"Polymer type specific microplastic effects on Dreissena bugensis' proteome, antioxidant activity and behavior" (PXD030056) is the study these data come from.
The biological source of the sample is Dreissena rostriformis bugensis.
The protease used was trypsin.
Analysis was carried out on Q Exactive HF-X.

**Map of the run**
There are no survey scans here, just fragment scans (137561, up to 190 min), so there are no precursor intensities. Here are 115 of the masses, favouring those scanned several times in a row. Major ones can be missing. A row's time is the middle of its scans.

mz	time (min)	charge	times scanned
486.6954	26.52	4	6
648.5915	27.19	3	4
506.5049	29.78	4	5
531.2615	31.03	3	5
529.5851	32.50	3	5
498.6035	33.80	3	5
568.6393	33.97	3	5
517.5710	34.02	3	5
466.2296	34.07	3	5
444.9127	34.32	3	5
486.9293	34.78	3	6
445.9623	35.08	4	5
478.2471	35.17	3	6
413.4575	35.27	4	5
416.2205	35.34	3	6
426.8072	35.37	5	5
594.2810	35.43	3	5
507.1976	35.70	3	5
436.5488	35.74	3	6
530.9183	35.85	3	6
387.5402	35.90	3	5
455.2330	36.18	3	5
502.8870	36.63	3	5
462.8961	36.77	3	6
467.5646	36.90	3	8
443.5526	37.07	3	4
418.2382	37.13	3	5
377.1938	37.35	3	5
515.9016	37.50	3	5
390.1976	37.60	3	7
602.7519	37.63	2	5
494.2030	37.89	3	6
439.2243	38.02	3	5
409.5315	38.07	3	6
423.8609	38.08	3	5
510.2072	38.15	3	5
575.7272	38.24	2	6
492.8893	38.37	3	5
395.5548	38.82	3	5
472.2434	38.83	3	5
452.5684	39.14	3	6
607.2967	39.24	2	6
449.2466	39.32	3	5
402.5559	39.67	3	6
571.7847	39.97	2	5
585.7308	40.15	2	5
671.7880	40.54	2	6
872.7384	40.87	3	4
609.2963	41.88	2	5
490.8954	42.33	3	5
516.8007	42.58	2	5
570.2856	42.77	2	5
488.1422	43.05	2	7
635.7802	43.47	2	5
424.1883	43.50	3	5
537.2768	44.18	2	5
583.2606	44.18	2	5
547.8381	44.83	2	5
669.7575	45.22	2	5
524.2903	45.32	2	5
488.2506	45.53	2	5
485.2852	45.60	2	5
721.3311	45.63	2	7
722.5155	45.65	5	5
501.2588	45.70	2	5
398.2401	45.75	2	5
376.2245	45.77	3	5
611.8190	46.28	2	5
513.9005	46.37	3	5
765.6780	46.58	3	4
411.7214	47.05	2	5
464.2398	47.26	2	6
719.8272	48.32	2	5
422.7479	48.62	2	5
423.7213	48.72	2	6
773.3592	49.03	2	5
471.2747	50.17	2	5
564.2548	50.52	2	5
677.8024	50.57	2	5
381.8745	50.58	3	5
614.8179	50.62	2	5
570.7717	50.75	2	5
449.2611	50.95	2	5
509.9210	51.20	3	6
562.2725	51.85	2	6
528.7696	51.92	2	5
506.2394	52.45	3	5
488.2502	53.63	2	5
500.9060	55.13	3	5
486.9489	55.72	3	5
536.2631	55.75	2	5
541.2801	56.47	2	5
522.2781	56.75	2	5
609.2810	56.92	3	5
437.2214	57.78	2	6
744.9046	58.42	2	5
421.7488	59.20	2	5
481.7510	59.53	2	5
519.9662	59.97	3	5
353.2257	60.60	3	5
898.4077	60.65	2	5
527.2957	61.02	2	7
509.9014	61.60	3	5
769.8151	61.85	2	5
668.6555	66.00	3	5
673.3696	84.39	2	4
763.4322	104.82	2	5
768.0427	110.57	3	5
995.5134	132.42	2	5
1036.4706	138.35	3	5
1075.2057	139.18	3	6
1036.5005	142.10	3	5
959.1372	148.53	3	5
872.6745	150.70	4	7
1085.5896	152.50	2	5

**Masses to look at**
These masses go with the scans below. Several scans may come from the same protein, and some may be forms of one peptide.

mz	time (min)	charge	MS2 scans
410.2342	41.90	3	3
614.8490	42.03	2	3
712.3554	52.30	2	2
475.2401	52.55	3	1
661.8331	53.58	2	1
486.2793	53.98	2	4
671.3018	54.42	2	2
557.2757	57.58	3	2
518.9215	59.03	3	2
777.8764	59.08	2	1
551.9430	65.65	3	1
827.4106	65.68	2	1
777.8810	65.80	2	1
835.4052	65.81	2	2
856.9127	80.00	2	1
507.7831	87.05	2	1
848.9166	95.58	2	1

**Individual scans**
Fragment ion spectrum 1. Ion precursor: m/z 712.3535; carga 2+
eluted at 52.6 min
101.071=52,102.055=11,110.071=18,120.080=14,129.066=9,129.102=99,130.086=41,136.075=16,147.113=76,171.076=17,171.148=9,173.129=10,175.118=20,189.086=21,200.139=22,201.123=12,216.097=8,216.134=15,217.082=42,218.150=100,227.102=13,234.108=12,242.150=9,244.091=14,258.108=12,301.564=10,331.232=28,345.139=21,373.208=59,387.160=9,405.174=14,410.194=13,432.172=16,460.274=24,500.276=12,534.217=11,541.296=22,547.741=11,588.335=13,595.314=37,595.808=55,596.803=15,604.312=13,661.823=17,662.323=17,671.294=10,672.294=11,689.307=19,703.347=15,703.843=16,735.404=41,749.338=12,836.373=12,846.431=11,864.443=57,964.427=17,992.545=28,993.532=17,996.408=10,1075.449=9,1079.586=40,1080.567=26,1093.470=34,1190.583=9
Top candidate: TDQSKEFQEIAK
P(correct): 0.99
Protein: Mammalian ependymin-related protein 1-like (DPMN_088273, A0A9D4KTU5, Dreissena polymorpha)
Marked peaks:
  101.071 immonium Q
  102.055 immonium E
  120.080 immonium F
  129.102 y1-H2O
  130.086 y1-NH3
  147.113 y1
  189.086 a2
  200.139 y2-H2O
  201.123 y2-NH3
  216.097 QS internal
  216.134 SK internal
  217.082 b2
  218.150 y2
  244.091 DQ internal
  258.108 QE internal
  331.232 y3
  345.139 b3
  405.174 EFQ internal
  432.172 b4
  460.274 y4
  534.217 EFQE internal
  588.335 y5
  595.314 y10-H2O^2
  595.808 y10-NH3^2
  604.312 y10^2
  661.823 y11^2
  662.323 y11^2 isotope
  671.294 b6-H2O
  672.294 b6-NH3
  689.307 b6
  703.347 precursor-H2O^2
  703.843 precursor-NH3^2
  735.404 y6
  836.373 b7
  846.431 y7-H2O
  864.443 y7
  964.427 b8
  992.545 y8
  1075.449 b9-H2O
  1079.586 y9
  1093.470 b9
  1190.583 y10-NH3

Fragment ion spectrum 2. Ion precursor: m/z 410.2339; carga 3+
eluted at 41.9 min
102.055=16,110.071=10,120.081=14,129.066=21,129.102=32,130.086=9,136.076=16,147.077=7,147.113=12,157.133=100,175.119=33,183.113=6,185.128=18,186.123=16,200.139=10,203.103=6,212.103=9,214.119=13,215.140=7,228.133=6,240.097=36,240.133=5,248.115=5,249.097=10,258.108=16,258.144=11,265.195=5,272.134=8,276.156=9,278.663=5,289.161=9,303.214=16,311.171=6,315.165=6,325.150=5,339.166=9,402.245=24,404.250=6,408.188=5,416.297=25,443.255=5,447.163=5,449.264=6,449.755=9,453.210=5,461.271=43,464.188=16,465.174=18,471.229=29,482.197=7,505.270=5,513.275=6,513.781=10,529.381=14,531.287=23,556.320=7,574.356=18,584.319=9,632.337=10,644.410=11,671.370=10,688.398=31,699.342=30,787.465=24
Top candidate: AIEQVNIGKEK
P(correct): 0.99
Protein: Mammalian ependymin-related protein 1-like (DPMN_088273, A0A9D4KTU5, Dreissena polymorpha)
Marked peaks:
  102.055 immonium E
  129.102 y1-H2O
  130.086 y1-NH3
  147.113 y1
  157.133 a2
  185.128 b2
  258.144 y2-H2O
  276.156 y2
  315.165 GKE internal
  404.250 y3
  449.264 y8-H2O^2
  449.755 y8-NH3^2
  461.271 y4
  513.781 y9-H2O^2
  574.356 y5
  671.370 y6-NH3
  688.398 y6
  787.465 y7

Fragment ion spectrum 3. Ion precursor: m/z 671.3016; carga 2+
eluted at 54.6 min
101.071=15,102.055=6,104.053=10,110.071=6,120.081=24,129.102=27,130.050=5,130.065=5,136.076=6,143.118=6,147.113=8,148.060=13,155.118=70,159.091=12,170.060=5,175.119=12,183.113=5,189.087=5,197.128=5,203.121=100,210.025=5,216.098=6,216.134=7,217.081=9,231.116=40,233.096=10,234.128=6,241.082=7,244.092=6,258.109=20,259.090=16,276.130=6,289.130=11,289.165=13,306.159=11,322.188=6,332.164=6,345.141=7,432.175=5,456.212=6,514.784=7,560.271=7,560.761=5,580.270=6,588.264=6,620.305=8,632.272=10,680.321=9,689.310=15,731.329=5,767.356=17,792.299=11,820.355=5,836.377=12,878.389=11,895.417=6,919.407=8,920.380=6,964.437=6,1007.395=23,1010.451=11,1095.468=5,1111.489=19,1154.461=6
Top candidate: VMTDQSKEFQE
P(correct): 0.99
Protein: Mammalian ependymin-related protein 1-like (DPMN_088273, A0A9D4KTU5, Dreissena polymorpha)
Marked peaks:
  101.071 immonium Q
  102.055 immonium E
  104.053 immonium M
  120.081 immonium F
  130.050 y1-H2O
  148.060 y1
  189.087 TD-CO internal
  203.121 a2
  216.098 QS internal
  216.134 SK internal
  217.081 TD internal
  231.116 b2
  233.096 MT internal
  244.092 DQ internal
  258.109 y2-H2O
  259.090 y2-NH3
  332.164 b3
  345.141 TDQ internal
  432.175 TDQS internal
  680.321 y5
  767.356 y6
  878.389 y7-NH3
  895.417 y7
  919.407 b8
  1010.451 y8
  1111.489 y9

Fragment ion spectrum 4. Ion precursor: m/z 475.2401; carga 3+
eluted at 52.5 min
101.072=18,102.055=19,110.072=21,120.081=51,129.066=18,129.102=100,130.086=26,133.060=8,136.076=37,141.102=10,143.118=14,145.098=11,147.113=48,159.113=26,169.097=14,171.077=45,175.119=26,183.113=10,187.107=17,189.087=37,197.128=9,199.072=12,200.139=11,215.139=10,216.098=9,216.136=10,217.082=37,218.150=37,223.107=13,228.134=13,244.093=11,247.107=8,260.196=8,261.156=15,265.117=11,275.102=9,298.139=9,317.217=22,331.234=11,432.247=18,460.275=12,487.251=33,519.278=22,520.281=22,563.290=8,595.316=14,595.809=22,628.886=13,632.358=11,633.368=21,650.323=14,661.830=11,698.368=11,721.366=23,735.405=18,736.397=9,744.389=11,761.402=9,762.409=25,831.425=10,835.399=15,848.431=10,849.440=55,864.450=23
Same neutral mass as scan 1, in a different charge state and at about the same time. The peaks in common include that scan's b2, y1, y2, y3, y4, y6, y7 and y11^2.
Top candidate: TDQSKEFQEIAK
P(correct): 0.99
Protein: Mammalian ependymin-related protein 1-like (DPMN_088273, A0A9D4KTU5, Dreissena polymorpha)
Marked peaks:
  101.072 immonium Q
  102.055 immonium E
  120.081 immonium F
  129.102 y1-H2O
  130.086 y1-NH3
  147.113 y1
  189.087 a2
  199.072 b2-H2O
  200.139 y2-H2O
  217.082 b2
  218.150 y2
  331.234 y3
  460.275 y4
  595.316 y10-H2O^2
  595.809 y10-NH3^2
  661.830 y11^2
  735.405 y6
  864.450 y7

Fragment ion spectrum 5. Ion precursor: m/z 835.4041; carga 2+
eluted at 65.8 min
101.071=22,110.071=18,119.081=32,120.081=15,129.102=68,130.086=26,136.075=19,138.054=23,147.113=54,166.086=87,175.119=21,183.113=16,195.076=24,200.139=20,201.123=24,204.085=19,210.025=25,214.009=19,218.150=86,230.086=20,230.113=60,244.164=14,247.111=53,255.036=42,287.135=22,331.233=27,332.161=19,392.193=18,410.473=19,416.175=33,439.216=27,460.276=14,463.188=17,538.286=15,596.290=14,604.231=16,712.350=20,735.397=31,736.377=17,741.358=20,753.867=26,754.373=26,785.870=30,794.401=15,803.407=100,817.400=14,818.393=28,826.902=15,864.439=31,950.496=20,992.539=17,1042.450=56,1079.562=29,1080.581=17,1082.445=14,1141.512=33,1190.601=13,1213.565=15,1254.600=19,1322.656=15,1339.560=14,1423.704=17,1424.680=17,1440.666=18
Compared with scan 4, this peptide measures about 246.10 Da heavier. The peaks in common include that scan's y1, y2, y3, y4, y6 and y7. Moved by the same mass: scan 4's b2 to 463.188 (b4 here).
Top candidate: VM[+15.9949]TDQSKEFQEIAK
P(correct): 0.99
Protein: Mammalian ependymin-related protein 1-like (DPMN_088273, A0A9D4KTU5, Dreissena polymorpha)
Marked peaks:
  101.071 immonium Q
  120.081 immonium F
  129.102 y1-H2O
  130.086 y1-NH3
  147.113 y1
  183.113 b2-CH4SO
  200.139 y2-H2O
  201.123 y2-NH3
  218.150 y2
  247.111 b2
  331.233 y3
  460.276 y4
  463.188 b4
  712.350 y12^2
  735.397 y6
  785.870 y13^2
  803.407 precursor-CH4SO^2
  826.902 precursor-NH3^2
  864.439 y7
  992.539 y8
  1079.562 y9
  1190.601 y10-NH3
  1322.656 y11
  1423.704 y12

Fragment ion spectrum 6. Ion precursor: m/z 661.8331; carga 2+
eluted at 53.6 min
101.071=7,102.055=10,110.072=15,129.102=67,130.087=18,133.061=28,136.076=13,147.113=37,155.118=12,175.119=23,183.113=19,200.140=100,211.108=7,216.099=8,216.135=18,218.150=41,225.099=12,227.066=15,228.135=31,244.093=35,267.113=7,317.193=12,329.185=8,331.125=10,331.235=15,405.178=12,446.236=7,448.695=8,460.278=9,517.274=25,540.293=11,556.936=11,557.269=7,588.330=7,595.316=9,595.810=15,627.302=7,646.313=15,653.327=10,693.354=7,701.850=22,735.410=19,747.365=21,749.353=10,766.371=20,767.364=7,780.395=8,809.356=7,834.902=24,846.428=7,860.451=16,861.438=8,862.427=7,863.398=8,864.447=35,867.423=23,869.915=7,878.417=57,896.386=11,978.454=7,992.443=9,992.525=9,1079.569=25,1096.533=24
Against scan 1, this peptide measures about 101.04 Da lighter. Recurring here: scan 1's y2, y3, y4, y5, y6, y7, y8 and y9. Moved by the same mass: that scan's b3 to 244.093 (b2 here), b4 to 331.125 (b3 here), b8 to 863.398 (b7 here), b9 to 992.443 (b8 here).
Top candidate: DQSKEFQEIAK
P(correct): 0.99
Protein: Mammalian ependymin-related protein 1-like (DPMN_088273, A0A9D4KTU5, Dreissena polymorpha)
Marked peaks:
  101.071 immonium Q
  102.055 immonium E
  129.102 y1-H2O
  130.087 y1-NH3
  147.113 y1
  200.140 y2-H2O
  216.099 a2
  218.150 y2
  227.066 b2-NH3
  244.093 b2
  331.125 b3
  331.235 y3
  405.178 EFQ internal
  460.278 y4
  540.293 y9^2
  588.330 y5
  595.316 y10-H2O^2
  595.810 y10-NH3^2
  653.327 precursor-NH3^2
  735.410 y6
  846.428 y7-H2O
  863.398 b7
  864.447 y7
  992.443 b8
  992.525 y8
  1079.569 y9

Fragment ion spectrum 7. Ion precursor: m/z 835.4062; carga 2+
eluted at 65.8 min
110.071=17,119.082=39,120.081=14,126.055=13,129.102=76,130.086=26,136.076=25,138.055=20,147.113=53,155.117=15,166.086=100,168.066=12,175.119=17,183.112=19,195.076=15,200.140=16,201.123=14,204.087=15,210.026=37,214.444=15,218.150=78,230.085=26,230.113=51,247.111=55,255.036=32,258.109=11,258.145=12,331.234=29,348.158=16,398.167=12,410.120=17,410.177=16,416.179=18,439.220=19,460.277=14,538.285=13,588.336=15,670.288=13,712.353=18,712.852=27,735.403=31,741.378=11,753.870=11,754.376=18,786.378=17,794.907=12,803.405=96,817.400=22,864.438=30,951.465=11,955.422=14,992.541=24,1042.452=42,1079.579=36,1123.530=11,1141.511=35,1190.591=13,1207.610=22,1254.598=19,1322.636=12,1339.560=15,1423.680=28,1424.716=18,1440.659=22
The same precursor as scan 5 and at about the same time. The peaks in common include scan 5's y2, y3, y4, y6, y7, y8, y9 and y12^2.
Top candidate: VM[+15.9949]TDQSKEFQEIAK
P(correct): 0.99
Protein: Mammalian ependymin-related protein 1-like (DPMN_088273, A0A9D4KTU5, Dreissena polymorpha)
Marked peaks:
  120.081 immonium F
  129.102 y1-H2O
  130.086 y1-NH3
  147.113 y1
  183.112 b2-CH4SO
  200.140 y2-H2O
  201.123 y2-NH3
  218.150 y2
  247.111 b2
  331.234 y3
  348.158 b3
  460.277 y4
  588.336 y5
  670.288 b11^2
  712.353 y12^2
  712.852 y12^2 isotope
  735.403 y6
  803.405 precursor-CH4SO^2
  864.438 y7
  992.541 y8
  1079.579 y9
  1190.591 y10-NH3

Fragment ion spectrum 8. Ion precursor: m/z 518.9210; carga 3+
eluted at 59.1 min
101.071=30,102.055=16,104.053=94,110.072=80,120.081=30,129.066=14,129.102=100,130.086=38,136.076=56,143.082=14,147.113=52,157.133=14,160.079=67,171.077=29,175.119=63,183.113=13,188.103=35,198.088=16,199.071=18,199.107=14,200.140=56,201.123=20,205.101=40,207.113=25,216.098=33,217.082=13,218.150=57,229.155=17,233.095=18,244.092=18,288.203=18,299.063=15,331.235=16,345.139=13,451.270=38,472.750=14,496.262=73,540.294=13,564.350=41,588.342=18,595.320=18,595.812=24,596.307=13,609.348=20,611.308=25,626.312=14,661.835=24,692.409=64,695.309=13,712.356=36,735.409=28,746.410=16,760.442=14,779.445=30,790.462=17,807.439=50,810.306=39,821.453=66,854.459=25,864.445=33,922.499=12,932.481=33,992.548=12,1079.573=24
Against scan 4, this peptide measures about 131.04 Da heavier. The peaks in common include that scan's y1, y2, y3, y6, y7 and y11^2.
Top candidate: MTDQSKEFQEIAK
P(correct): 0.99
Protein: Mammalian ependymin-related protein 1-like (DPMN_088273, A0A9D4KTU5, Dreissena polymorpha)
Marked peaks:
  101.071 immonium Q
  102.055 immonium E
  104.053 immonium M
  120.081 immonium F
  129.102 y1-H2O
  130.086 y1-NH3
  147.113 y1
  200.140 y2-H2O
  201.123 y2-NH3
  205.101 a2
  218.150 y2
  233.095 b2
  331.235 y3
  345.139 TDQ internal
  540.294 y9^2
  588.342 y5
  595.320 y10-H2O^2
  595.812 y10-NH3^2
  661.835 y11^2
  712.356 y12^2
  735.409 y6
  864.445 y7
  992.548 y8
  1079.573 y9

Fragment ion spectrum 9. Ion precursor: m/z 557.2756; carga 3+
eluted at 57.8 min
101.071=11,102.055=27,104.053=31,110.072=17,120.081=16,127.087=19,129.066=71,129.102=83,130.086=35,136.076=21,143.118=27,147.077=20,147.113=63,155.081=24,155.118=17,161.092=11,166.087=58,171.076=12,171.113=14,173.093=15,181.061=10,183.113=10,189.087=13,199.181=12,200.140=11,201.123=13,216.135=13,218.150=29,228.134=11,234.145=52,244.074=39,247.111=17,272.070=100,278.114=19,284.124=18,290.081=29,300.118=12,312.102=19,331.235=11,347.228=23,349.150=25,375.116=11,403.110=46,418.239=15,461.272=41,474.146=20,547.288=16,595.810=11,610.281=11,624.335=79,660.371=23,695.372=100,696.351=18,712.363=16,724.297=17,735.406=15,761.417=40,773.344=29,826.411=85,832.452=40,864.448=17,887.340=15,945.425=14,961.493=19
The same neutral mass as scan 7, in a different charge state, but 8 min earlier. Shared peaks include scan 7's b2, y1, y2, y3, y6, y7 and y12^2.
Top candidate: VM[+15.9949]TDQSKEFQEIAK
P(correct): 0.90
Protein: Mammalian ependymin-related protein 1-like (DPMN_088273, A0A9D4KTU5, Dreissena polymorpha)
Marked peaks:
  101.071 immonium Q
  102.055 immonium E
  104.053 immonium M
  120.081 immonium F
  129.102 y1-H2O
  130.086 y1-NH3
  147.113 y1
  183.113 b2-CH4SO
  200.140 y2-H2O
  201.123 y2-NH3
  218.150 y2
  247.111 b2
  331.235 y3
  595.810 y10-NH3^2
  712.363 y12^2
  735.406 y6
  864.448 y7
Apparently also in the isolation window: EC[+57.0215]MAYNLSK, 2+, precursor 558.25. Ions: y2 234.145, b2 290.081, y3 347.228, y4 461.272, y5 624.335, y6 695.372, y7 826.411

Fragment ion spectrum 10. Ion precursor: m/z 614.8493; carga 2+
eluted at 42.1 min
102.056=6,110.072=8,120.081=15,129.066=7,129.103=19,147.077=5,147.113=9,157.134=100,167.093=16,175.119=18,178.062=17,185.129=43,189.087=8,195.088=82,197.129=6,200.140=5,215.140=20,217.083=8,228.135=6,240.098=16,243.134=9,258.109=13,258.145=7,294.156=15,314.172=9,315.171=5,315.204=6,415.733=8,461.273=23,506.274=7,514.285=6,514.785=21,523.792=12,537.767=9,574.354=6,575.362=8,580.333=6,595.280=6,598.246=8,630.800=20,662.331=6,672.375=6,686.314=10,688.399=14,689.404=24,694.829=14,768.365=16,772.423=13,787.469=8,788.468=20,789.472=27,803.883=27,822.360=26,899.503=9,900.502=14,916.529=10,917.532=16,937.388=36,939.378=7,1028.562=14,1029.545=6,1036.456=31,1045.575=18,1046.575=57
The same neutral mass as scan 2, in a different charge state and at about the same time. The peaks in common include that scan's b2, y1, y4, y5, y6 and y7.
Top candidate: AIEQVNIGKEK
P(correct): 0.99
Protein: Mammalian ependymin-related protein 1-like (DPMN_088273, A0A9D4KTU5, Dreissena polymorpha)
Marked peaks:
  102.056 immonium E
  129.103 y1-H2O
  147.113 y1
  157.134 a2
  185.129 b2
  258.145 y2-H2O
  314.172 b3
  461.273 y4
  574.354 y5
  688.399 y6
  787.469 y7

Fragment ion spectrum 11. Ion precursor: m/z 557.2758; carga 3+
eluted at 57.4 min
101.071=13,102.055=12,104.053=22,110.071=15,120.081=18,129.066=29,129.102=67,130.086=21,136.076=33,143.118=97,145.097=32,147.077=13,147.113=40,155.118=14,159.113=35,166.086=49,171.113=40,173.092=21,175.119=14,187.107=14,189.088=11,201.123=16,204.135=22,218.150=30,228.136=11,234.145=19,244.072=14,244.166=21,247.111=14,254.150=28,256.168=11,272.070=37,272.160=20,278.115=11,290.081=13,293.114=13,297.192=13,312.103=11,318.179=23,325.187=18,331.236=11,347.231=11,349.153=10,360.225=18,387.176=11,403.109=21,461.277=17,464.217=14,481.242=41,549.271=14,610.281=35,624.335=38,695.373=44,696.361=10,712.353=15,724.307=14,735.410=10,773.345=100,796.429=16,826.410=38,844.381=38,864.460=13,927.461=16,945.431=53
Same precursor as scan 9 and at about the same time. The peaks in common include scan 9's b2, y1, y2, y3, y6, y7 and y12^2.
Top candidate: VM[+15.9949]TDQSKEFQEIAK
P(correct): 0.90
Protein: Mammalian ependymin-related protein 1-like (DPMN_088273, A0A9D4KTU5, Dreissena polymorpha)
Marked peaks:
  101.071 immonium Q
  102.055 immonium E
  104.053 immonium M
  120.081 immonium F
  129.102 y1-H2O
  130.086 y1-NH3
  147.113 y1
  201.123 y2-NH3
  218.150 y2
  247.111 b2
  331.236 y3
  712.353 y12^2
  735.410 y6
  864.460 y7
Apparently also in the isolation window: EC[+57.0215]MAYNLSK, 2+, precursor 558.25. Ions: y2 234.145, b2 290.081, y3 347.231, y5 624.335, y6 695.373, y7 826.410

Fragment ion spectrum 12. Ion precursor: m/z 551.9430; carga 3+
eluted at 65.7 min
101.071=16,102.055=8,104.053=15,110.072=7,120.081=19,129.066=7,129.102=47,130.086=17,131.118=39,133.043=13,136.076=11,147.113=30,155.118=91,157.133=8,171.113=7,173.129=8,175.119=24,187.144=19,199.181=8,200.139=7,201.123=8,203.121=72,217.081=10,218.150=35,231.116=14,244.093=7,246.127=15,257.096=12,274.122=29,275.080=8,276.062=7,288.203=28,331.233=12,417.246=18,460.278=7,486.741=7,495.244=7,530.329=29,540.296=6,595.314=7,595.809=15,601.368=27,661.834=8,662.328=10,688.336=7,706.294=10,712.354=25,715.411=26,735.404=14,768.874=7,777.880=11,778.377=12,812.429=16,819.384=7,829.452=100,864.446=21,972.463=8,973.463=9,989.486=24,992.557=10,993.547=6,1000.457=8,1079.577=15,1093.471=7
Relative to scan 5, the neutral mass is about 15.99 Da lighter. The peaks in common include scan 5's y1, y2, y3, y4, y6, y7, y9 and y12^2. Shifted by that mass, divided by the ion's charge: that scan's y13^2 to 777.880.
Top candidate: VMTDQSKEFQEIAK
P(correct): 0.99
Protein: Mammalian ependymin-related protein 1-like (DPMN_088273, A0A9D4KTU5, Dreissena polymorpha)
Marked peaks:
  101.071 immonium Q
  102.055 immonium E
  104.053 immonium M
  120.081 immonium F
  129.102 y1-H2O
  130.086 y1-NH3
  147.113 y1
  200.139 y2-H2O
  201.123 y2-NH3
  203.121 a2
  218.150 y2
  231.116 b2
  331.233 y3
  460.278 y4
  540.296 y9^2
  595.314 y10-H2O^2
  595.809 y10-NH3^2
  661.834 y11^2
  712.354 y12^2
  735.404 y6
  768.874 y13-H2O^2
  777.880 y13^2
  778.377 y13^2 isotope
  864.446 y7
  1079.577 y9

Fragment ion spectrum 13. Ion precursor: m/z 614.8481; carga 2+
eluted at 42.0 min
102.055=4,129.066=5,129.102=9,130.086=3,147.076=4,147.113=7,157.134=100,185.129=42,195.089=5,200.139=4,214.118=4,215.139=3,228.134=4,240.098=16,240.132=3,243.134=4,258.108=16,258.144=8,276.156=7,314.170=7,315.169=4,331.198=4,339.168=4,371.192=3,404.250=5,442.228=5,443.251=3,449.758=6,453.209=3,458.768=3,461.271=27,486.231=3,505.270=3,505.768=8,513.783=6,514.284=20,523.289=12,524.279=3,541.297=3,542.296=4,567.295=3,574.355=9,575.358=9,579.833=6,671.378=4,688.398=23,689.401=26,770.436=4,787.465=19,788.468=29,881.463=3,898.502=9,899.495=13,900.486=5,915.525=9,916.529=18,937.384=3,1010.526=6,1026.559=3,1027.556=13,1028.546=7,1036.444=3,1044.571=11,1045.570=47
Same neutral mass as scan 2, at another charge and at about the same time. Shared peaks include that scan's b2, y1, y2, y3, y4, y5, y6 and y7.
Top candidate: AIEQVNIGKEK
P(correct): 0.99
Protein: Mammalian ependymin-related protein 1-like (DPMN_088273, A0A9D4KTU5, Dreissena polymorpha)
Marked peaks:
  102.055 immonium E
  129.102 y1-H2O
  130.086 y1-NH3
  147.113 y1
  157.134 a2
  185.129 b2
  200.139 QV-CO internal
  214.118 VN internal
  215.139 IE-CO internal
  228.134 QV internal
  240.098 EQ-H2O internal
  243.134 IE internal
  258.108 EQ internal
  258.144 y2-H2O
  276.156 y2
  314.170 b3
  315.169 GKE internal
  371.192 IEQ internal
  404.250 y3
  442.228 b4
  461.271 y4
  513.783 y9-H2O^2
  523.289 b5-H2O
  541.297 b5
  574.355 y5
  671.378 y6-NH3
  688.398 y6
  770.436 y7-NH3
  787.465 y7
  898.502 y8-NH3
  915.525 y8
  1026.559 y9-H2O
  1044.571 y9

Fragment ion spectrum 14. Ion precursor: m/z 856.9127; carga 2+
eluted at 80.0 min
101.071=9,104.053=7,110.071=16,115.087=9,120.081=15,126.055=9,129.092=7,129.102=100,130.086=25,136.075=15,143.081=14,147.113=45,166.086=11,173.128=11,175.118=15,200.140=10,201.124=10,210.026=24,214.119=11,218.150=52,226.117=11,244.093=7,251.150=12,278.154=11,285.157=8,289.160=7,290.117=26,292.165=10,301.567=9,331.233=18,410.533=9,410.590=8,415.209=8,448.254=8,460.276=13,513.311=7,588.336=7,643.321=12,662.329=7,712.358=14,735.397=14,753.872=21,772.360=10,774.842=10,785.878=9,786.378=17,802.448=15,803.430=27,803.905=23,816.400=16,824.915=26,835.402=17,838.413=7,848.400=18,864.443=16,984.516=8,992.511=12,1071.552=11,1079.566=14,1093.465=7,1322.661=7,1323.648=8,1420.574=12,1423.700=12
Compared with scan 11, this peptide measures about 43.01 Da heavier. Shared peaks include that scan's y1, y2, y3, y6, y7 and y12^2. Shifted by that mass: scan 11's b2 to 290.117.
Top candidate: [+43.0058]-VM[+15.9949]TDQSKEFQEIAK
P(correct): 0.90
Protein: Mammalian ependymin-related protein 1-like (DPMN_088273, A0A9D4KTU5, Dreissena polymorpha)
Marked peaks:
  101.071 immonium Q
  104.053 immonium M
  115.087 a1
  120.081 immonium F
  129.102 y1-H2O
  130.086 y1-NH3
  143.081 b1
  147.113 y1
  200.140 y2-H2O
  201.124 y2-NH3
  218.150 y2
  226.117 b2-CH4SO
  290.117 b2
  331.233 y3
  460.276 y4
  588.336 y5
  712.358 y12^2
  735.397 y6
  753.872 y13-CH4SO^2
  774.842 b13-H2O^2
  785.878 y13^2
  786.378 y13^2 isotope
  824.915 precursor-CH4SO^2
  848.400 precursor-NH3^2
  864.443 y7
  1079.566 y9
  1322.661 y11
  1423.700 y12

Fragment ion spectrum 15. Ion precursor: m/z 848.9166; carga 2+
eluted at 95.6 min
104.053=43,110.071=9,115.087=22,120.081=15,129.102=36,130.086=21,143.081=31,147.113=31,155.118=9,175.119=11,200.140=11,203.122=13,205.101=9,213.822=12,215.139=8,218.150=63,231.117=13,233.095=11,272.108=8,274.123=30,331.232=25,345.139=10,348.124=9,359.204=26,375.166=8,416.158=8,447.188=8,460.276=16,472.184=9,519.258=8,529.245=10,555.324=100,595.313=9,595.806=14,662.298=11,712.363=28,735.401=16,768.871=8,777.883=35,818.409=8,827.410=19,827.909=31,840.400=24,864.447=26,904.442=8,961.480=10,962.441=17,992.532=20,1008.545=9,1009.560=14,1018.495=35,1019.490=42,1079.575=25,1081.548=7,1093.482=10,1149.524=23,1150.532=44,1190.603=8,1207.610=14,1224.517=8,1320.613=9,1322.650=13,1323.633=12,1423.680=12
Against scan 14, the neutral mass is about 15.99 Da lighter. The peaks in common include that scan's y3, y4, y6, y7, y9, y11, y12 and y12^2. Shifted by that mass, divided by the ion's charge: that scan's b2 to 274.123, y13^2 to 777.883.
Top candidate: [+43.0058]-VMTDQSKEFQEIAK
P(correct): 0.90
Protein: Mammalian ependymin-related protein 1-like (DPMN_088273, A0A9D4KTU5, Dreissena polymorpha)
Marked peaks:
  104.053 immonium M
  115.087 a1
  120.081 immonium F
  129.102 y1-H2O
  130.086 y1-NH3
  143.081 b1
  147.113 y1
  200.140 y2-H2O
  205.101 MT-CO internal
  218.150 y2
  233.095 MT internal
  274.123 b2
  331.232 y3
  345.139 TDQ internal
  348.124 MTD internal
  375.166 b3
  460.276 y4
  472.184 b4-H2O
  595.313 y10-H2O^2
  595.806 y10-NH3^2
  712.363 y12^2
  735.401 y6
  768.871 y13-H2O^2
  777.883 y13^2
  840.400 precursor-NH3^2
  864.447 y7
  962.441 b8
  992.532 y8
  1079.575 y9
  1190.603 y10-NH3
  1207.610 y10
  1322.650 y11
  1423.680 y12

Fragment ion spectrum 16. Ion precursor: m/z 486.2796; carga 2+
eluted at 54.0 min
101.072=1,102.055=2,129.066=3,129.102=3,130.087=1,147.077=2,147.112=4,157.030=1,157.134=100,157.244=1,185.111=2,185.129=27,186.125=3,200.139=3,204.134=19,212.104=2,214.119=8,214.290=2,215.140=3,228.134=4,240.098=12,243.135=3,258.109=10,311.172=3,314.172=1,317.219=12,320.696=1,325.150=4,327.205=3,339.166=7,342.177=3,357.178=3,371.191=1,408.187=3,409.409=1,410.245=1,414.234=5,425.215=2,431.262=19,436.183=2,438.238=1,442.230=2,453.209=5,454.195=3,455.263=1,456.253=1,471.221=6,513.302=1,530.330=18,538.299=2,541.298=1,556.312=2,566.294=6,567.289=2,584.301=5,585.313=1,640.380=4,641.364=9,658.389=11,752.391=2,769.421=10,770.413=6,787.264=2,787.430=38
Compared with scan 2, the neutral mass is about 257.14 Da lighter. Recurring here: scan 2's b2 and y1. Moved by the same mass: that scan's y4 to 204.134 (y2 here), y5 to 317.219 (y3 here), y6 to 431.262 (y4 here), y7 to 530.330 (y5 here).
Top candidate: AIEQVNIGK
P(correct): 0.99
Protein: Mammalian ependymin-related protein 1-like (DPMN_088273, A0A9D4KTU5, Dreissena polymorpha)
Marked peaks:
  101.072 immonium Q
  102.055 immonium E
  129.102 y1-H2O
  130.087 y1-NH3
  147.112 y1
  157.134 a2
  185.129 b2
  186.125 y2-H2O
  200.139 QV-CO internal
  204.134 y2
  214.119 VN internal
  215.140 IE-CO internal
  228.134 QV internal
  240.098 EQ-H2O internal
  243.135 IE internal
  258.109 EQ internal
  314.172 b3
  317.219 y3
  327.205 VNI internal
  339.166 EQV-H2O internal
  342.177 QVN internal
  357.178 EQV internal
  371.191 IEQ internal
  414.234 y4-NH3
  431.262 y4
  442.230 b4
  455.263 QVNI internal
  471.221 EQVN internal
  513.302 y5-NH3
  530.330 y5
  541.298 b5
  641.364 y6-NH3
  658.389 y6
  769.421 y7-H2O
  787.430 y7

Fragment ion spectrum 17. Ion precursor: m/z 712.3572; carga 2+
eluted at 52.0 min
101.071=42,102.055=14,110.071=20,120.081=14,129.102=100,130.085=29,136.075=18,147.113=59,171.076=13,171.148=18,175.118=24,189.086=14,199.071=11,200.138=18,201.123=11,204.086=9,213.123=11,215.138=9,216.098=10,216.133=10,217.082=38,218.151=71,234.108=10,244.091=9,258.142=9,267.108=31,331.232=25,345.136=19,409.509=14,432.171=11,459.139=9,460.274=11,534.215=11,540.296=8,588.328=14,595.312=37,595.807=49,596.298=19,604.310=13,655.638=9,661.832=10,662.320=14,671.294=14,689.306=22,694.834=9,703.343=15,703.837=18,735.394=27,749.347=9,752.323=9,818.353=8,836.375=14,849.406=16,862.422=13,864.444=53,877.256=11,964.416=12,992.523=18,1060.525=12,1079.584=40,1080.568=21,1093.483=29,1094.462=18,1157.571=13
The same neutral mass as scan 4, in a different charge state. The peaks in common include that scan's b2, y1, y2, y3, y4, y6, y7 and y11^2.
Top candidate: TDQSKEFQEIAK
P(correct): 0.99
Protein: Mammalian ependymin-related protein 1-like (DPMN_088273, A0A9D4KTU5, Dreissena polymorpha)
Marked peaks:
  101.071 immonium Q
  102.055 immonium E
  120.081 immonium F
  129.102 y1-H2O
  130.085 y1-NH3
  147.113 y1
  189.086 a2
  199.071 b2-H2O
  200.138 y2-H2O
  201.123 y2-NH3
  216.098 QS internal
  216.133 SK internal
  217.082 b2
  218.151 y2
  244.091 DQ internal
  258.142 KE internal
  331.232 y3
  345.136 b3
  432.171 b4
  460.274 y4
  534.215 EFQE internal
  540.296 y9^2
  588.328 y5
  595.312 y10-H2O^2
  595.807 y10-NH3^2
  604.310 y10^2
  661.832 y11^2
  671.294 b6-H2O
  689.306 b6
  703.343 precursor-H2O^2
  703.837 precursor-NH3^2
  735.394 y6
  818.353 b7-H2O
  836.375 b7
  864.444 y7
  992.523 y8
  1079.584 y9
  1093.483 b9

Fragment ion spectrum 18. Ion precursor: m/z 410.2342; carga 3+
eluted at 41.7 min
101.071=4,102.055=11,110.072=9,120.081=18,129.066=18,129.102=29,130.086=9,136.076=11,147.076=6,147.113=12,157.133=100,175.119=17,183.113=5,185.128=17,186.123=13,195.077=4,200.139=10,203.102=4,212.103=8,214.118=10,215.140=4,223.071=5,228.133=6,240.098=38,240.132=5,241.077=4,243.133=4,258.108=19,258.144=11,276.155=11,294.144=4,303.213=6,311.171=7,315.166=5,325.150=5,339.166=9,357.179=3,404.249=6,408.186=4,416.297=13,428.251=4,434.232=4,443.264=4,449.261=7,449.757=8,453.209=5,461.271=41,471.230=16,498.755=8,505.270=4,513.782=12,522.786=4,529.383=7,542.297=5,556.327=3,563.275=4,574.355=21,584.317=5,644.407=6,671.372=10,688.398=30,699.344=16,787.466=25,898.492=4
The same neutral mass as scan 13, at another charge and at about the same time. The peaks in common include scan 13's b2, y1, y2, y3, y4, y5, y6 and y7.
Top candidate: AIEQVNIGKEK
P(correct): 0.99
Protein: Mammalian ependymin-related protein 1-like (DPMN_088273, A0A9D4KTU5, Dreissena polymorpha)
Marked peaks:
  101.071 immonium Q
  102.055 immonium E
  129.102 y1-H2O
  130.086 y1-NH3
  147.113 y1
  157.133 a2
  185.128 b2
  186.123 GK internal
  200.139 QV-CO internal
  214.118 VN internal
  215.140 IE-CO internal
  228.133 QV internal
  240.098 EQ-H2O internal
  243.133 IE internal
  258.108 EQ internal
  258.144 y2-H2O
  276.155 y2
  315.166 GKE internal
  339.166 EQV-H2O internal
  357.179 EQV internal
  404.249 y3
  428.251 IGKE internal
  443.264 y4-H2O
  449.261 y8-H2O^2
  449.757 y8-NH3^2
  461.271 y4
  513.782 y9-H2O^2
  522.786 y9^2
  574.355 y5
  671.372 y6-NH3
  688.398 y6
  787.466 y7
  898.492 y8-NH3

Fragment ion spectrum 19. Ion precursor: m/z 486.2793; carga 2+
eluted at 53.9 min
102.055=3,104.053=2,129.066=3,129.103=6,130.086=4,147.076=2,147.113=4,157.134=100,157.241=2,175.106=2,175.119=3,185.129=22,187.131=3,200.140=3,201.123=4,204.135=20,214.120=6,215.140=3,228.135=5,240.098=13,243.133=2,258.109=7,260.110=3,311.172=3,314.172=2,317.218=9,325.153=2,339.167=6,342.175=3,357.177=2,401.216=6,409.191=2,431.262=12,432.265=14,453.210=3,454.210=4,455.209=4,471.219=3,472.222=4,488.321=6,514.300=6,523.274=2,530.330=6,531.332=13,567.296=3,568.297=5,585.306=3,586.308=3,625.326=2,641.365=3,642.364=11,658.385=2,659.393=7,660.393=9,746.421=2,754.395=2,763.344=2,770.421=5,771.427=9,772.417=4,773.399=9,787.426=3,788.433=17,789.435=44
Same precursor as scan 16 and at about the same time. The peaks in common include that scan's b3, y1, y2, y3, y4, y5, y6 and y7.
Top candidate: AIEQVNIGK
P(correct): 0.99
Protein: Mammalian ependymin-related protein 1-like (DPMN_088273, A0A9D4KTU5, Dreissena polymorpha)
Marked peaks:
  102.055 immonium E
  129.103 y1-H2O
  130.086 y1-NH3
  147.113 y1
  157.134 a2
  185.129 b2
  204.135 y2
  314.172 b3
  317.218 y3
  339.167 EQV-H2O internal
  342.175 QVN internal
  357.177 EQV internal
  431.262 y4
  471.219 EQVN internal
  530.330 y5
  641.365 y6-NH3
  658.385 y6
  787.426 y7

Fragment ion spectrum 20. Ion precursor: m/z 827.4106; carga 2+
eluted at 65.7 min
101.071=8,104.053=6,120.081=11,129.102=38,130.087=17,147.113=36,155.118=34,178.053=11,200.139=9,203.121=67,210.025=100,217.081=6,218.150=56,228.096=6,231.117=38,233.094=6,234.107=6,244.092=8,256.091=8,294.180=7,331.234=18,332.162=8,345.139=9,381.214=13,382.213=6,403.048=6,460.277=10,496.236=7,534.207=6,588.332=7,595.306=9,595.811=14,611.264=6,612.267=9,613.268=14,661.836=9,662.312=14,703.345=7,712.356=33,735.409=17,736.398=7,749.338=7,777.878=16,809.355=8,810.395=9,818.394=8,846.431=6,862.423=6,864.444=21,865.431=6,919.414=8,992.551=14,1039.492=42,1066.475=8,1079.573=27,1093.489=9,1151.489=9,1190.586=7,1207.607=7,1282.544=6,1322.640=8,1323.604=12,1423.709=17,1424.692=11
Same neutral mass as scan 12, at another charge and at about the same time. The peaks in common include that scan's y3, y4, y6, y7, y9, y11^2, y12^2 and y13^2.
Top candidate: VMTDQSKEFQEIAK
P(correct): 0.99
Protein: Mammalian ependymin-related protein 1-like (DPMN_088273, A0A9D4KTU5, Dreissena polymorpha)
Marked peaks:
  101.071 immonium Q
  104.053 immonium M
  120.081 immonium F
  129.102 y1-H2O
  130.087 y1-NH3
  147.113 y1
  200.139 y2-H2O
  203.121 a2
  217.081 TD internal
  218.150 y2
  231.117 b2
  233.094 MT internal
  244.092 DQ internal
  331.234 y3
  332.162 b3
  345.139 TDQ internal
  460.277 y4
  588.332 y5
  595.306 y10-H2O^2
  595.811 y10-NH3^2
  661.836 y11^2
  703.345 y12-H2O^2
  712.356 y12^2
  735.409 y6
  777.878 y13^2
  818.394 precursor-H2O^2
  846.431 y7-H2O
  864.444 y7
  919.414 b8
  992.551 y8
  1066.475 b9
  1079.573 y9
  1190.586 y10-NH3
  1322.640 y11
  1323.604 b11
  1423.709 y12

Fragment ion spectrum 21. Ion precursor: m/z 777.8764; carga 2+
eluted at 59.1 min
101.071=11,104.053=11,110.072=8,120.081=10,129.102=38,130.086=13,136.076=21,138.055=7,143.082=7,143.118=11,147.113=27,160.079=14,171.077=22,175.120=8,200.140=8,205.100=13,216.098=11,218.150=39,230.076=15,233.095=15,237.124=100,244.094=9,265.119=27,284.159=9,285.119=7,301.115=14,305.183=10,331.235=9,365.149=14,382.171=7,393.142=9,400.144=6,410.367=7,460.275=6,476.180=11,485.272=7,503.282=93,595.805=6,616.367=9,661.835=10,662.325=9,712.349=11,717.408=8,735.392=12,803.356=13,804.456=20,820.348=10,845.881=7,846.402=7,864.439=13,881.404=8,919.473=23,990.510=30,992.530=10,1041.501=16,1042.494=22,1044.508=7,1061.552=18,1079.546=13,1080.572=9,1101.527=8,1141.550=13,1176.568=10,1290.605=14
Same neutral mass as scan 8, in a different charge state and at about the same time. Recurring here: scan 8's y1, y2, y3, y6, y7, y8, y11^2 and y12^2.
Top candidate: MTDQSKEFQEIAK
P(correct): 0.99
Protein: Mammalian ependymin-related protein 1-like (DPMN_088273, A0A9D4KTU5, Dreissena polymorpha)
Marked peaks:
  101.071 immonium Q
  104.053 immonium M
  120.081 immonium F
  129.102 y1-H2O
  130.086 y1-NH3
  147.113 y1
  200.140 y2-H2O
  205.100 a2
  218.150 y2
  233.095 b2
  331.235 y3
  460.275 y4
  476.180 b4
  595.805 y10-NH3^2
  661.835 y11^2
  712.349 y12^2
  735.392 y6
  820.348 b7
  864.439 y7
  992.530 y8
  1061.552 y9-H2O

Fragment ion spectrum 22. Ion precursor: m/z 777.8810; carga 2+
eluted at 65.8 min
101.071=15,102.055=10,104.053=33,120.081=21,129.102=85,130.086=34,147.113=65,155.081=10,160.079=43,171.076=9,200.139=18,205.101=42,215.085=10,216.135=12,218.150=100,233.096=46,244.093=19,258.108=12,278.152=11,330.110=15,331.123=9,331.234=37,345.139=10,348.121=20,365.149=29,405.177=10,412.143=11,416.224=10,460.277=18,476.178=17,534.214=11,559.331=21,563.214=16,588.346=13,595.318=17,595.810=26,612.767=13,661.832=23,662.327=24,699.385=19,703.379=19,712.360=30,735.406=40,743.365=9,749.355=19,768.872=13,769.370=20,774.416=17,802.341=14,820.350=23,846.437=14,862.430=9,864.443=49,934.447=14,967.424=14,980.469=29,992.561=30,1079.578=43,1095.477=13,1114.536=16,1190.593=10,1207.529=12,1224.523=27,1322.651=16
Same neutral mass as scan 8, in a different charge state, but 7 min later. Recurring here: that scan's y2, y3, y5, y6, y7, y9, y11^2 and y12^2.
Top candidate: MTDQSKEFQEIAK
P(correct): 0.99
Protein: Mammalian ependymin-related protein 1-like (DPMN_088273, A0A9D4KTU5, Dreissena polymorpha)
Marked peaks:
  101.071 immonium Q
  102.055 immonium E
  104.053 immonium M
  120.081 immonium F
  129.102 y1-H2O
  130.086 y1-NH3
  147.113 y1
  200.139 y2-H2O
  205.101 a2
  215.085 b2-H2O
  216.135 SK internal
  218.150 y2
  233.096 b2
  244.093 DQ internal
  258.108 QE internal
  330.110 b3-H2O
  331.123 DQS internal
  331.234 y3
  345.139 TDQ internal
  348.121 b3
  405.177 EFQ internal
  460.277 y4
  476.178 b4
  563.214 b5
  588.346 y5
  595.318 y10-H2O^2
  595.810 y10-NH3^2
  612.767 b10^2
  661.832 y11^2
  712.360 y12^2
  735.406 y6
  768.872 precursor-H2O^2
  769.370 precursor-NH3^2
  802.341 b7-H2O
  820.350 b7
  846.437 y7-H2O
  864.443 y7
  967.424 b8
  1079.578 y9
  1095.477 b9
  1190.593 y10-NH3
  1224.523 b10
  1322.651 y11

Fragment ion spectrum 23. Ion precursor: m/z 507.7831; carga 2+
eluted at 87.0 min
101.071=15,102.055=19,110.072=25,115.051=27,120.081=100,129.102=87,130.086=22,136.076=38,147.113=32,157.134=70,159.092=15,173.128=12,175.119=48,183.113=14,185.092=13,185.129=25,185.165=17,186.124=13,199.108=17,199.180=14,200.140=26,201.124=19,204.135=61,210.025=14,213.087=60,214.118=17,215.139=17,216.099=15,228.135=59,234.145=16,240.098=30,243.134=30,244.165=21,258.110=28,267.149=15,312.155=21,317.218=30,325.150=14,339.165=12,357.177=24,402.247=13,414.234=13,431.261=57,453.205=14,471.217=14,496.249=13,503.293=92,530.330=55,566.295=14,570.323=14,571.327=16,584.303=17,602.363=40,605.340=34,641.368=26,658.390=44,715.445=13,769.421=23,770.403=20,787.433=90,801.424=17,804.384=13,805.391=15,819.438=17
Compared with scan 16, the neutral mass is about 43.01 Da heavier. The peaks in common include that scan's y1, y2, y3, y4, y5, y6 and y7. Shifted by that mass: scan 16's b2 to 228.135, b3 to 357.177, b5 to 584.303.
Top candidate: [+43.0058]-AIEQVNIGK
P(correct): 0.85
Protein: Mammalian ependymin-related protein 1-like (DPMN_088273, A0A9D4KTU5, Dreissena polymorpha)
Marked peaks:
  101.071 immonium Q
  102.055 immonium E
  115.051 b1
  129.102 y1-H2O
  130.086 y1-NH3
  147.113 y1
  186.124 y2-H2O
  200.140 a2
  204.135 y2
  228.135 b2
  317.218 y3
  339.165 b3-H2O
  357.177 b3
  414.234 y4-NH3
  431.261 y4
  471.217 EQVN internal
  530.330 y5
  566.295 b5-H2O
  584.303 b5
  641.368 y6-NH3
  658.390 y6
  769.421 y7-H2O
  770.403 y7-NH3
  787.433 y7

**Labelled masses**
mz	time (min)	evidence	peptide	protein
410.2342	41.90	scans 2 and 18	AIEQVNIGKEK	Mammalian ependymin-related protein 1-like (A0A9D4KTU5)
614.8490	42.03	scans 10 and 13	AIEQVNIGKEK	Mammalian ependymin-related protein 1-like (A0A9D4KTU5)
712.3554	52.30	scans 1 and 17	TDQSKEFQEIAK	Mammalian ependymin-related protein 1-like (A0A9D4KTU5)
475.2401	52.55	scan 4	TDQSKEFQEIAK	Mammalian ependymin-related protein 1-like (A0A9D4KTU5)
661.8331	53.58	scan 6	DQSKEFQEIAK	Mammalian ependymin-related protein 1-like (A0A9D4KTU5)
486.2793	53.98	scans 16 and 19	AIEQVNIGK	Mammalian ependymin-related protein 1-like (A0A9D4KTU5)
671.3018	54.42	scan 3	VMTDQSKEFQE	Mammalian ependymin-related protein 1-like (A0A9D4KTU5)
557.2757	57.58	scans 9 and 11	VM[+15.9949]TDQSKEFQEIAK	Mammalian ependymin-related protein 1-like (A0A9D4KTU5)
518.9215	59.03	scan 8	MTDQSKEFQEIAK	Mammalian ependymin-related protein 1-like (A0A9D4KTU5)
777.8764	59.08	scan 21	MTDQSKEFQEIAK	Mammalian ependymin-related protein 1-like (A0A9D4KTU5)
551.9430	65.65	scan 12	VMTDQSKEFQEIAK	Mammalian ependymin-related protein 1-like (A0A9D4KTU5)
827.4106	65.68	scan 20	VMTDQSKEFQEIAK	Mammalian ependymin-related protein 1-like (A0A9D4KTU5)
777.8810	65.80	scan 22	MTDQSKEFQEIAK	Mammalian ependymin-related protein 1-like (A0A9D4KTU5)
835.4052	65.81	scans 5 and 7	VM[+15.9949]TDQSKEFQEIAK	Mammalian ependymin-related protein 1-like (A0A9D4KTU5)
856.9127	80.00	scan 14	[+43.0058]-VM[+15.9949]TDQSKEFQEIAK	Mammalian ependymin-related protein 1-like (A0A9D4KTU5)
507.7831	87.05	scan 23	[+43.0058]-AIEQVNIGK	Mammalian ependymin-related protein 1-like (A0A9D4KTU5)
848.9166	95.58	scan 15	[+43.0058]-VMTDQSKEFQEIAK	Mammalian ependymin-related protein 1-like (A0A9D4KTU5)

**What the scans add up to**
- Scans 1, 2, 3, 4, 5, 6, 7, 8, 9, 10, 11, 12, 13, 14, 15, 16, 17, 18, 19, 20, 21, 22 and 23: 7 peptides of Mammalian ependymin-related protein 1-like (DPMN_088273, A0A9D4KTU5, Dreissena polymorpha). These scans cover residues 33-46 and 58-68 of its 193 residues.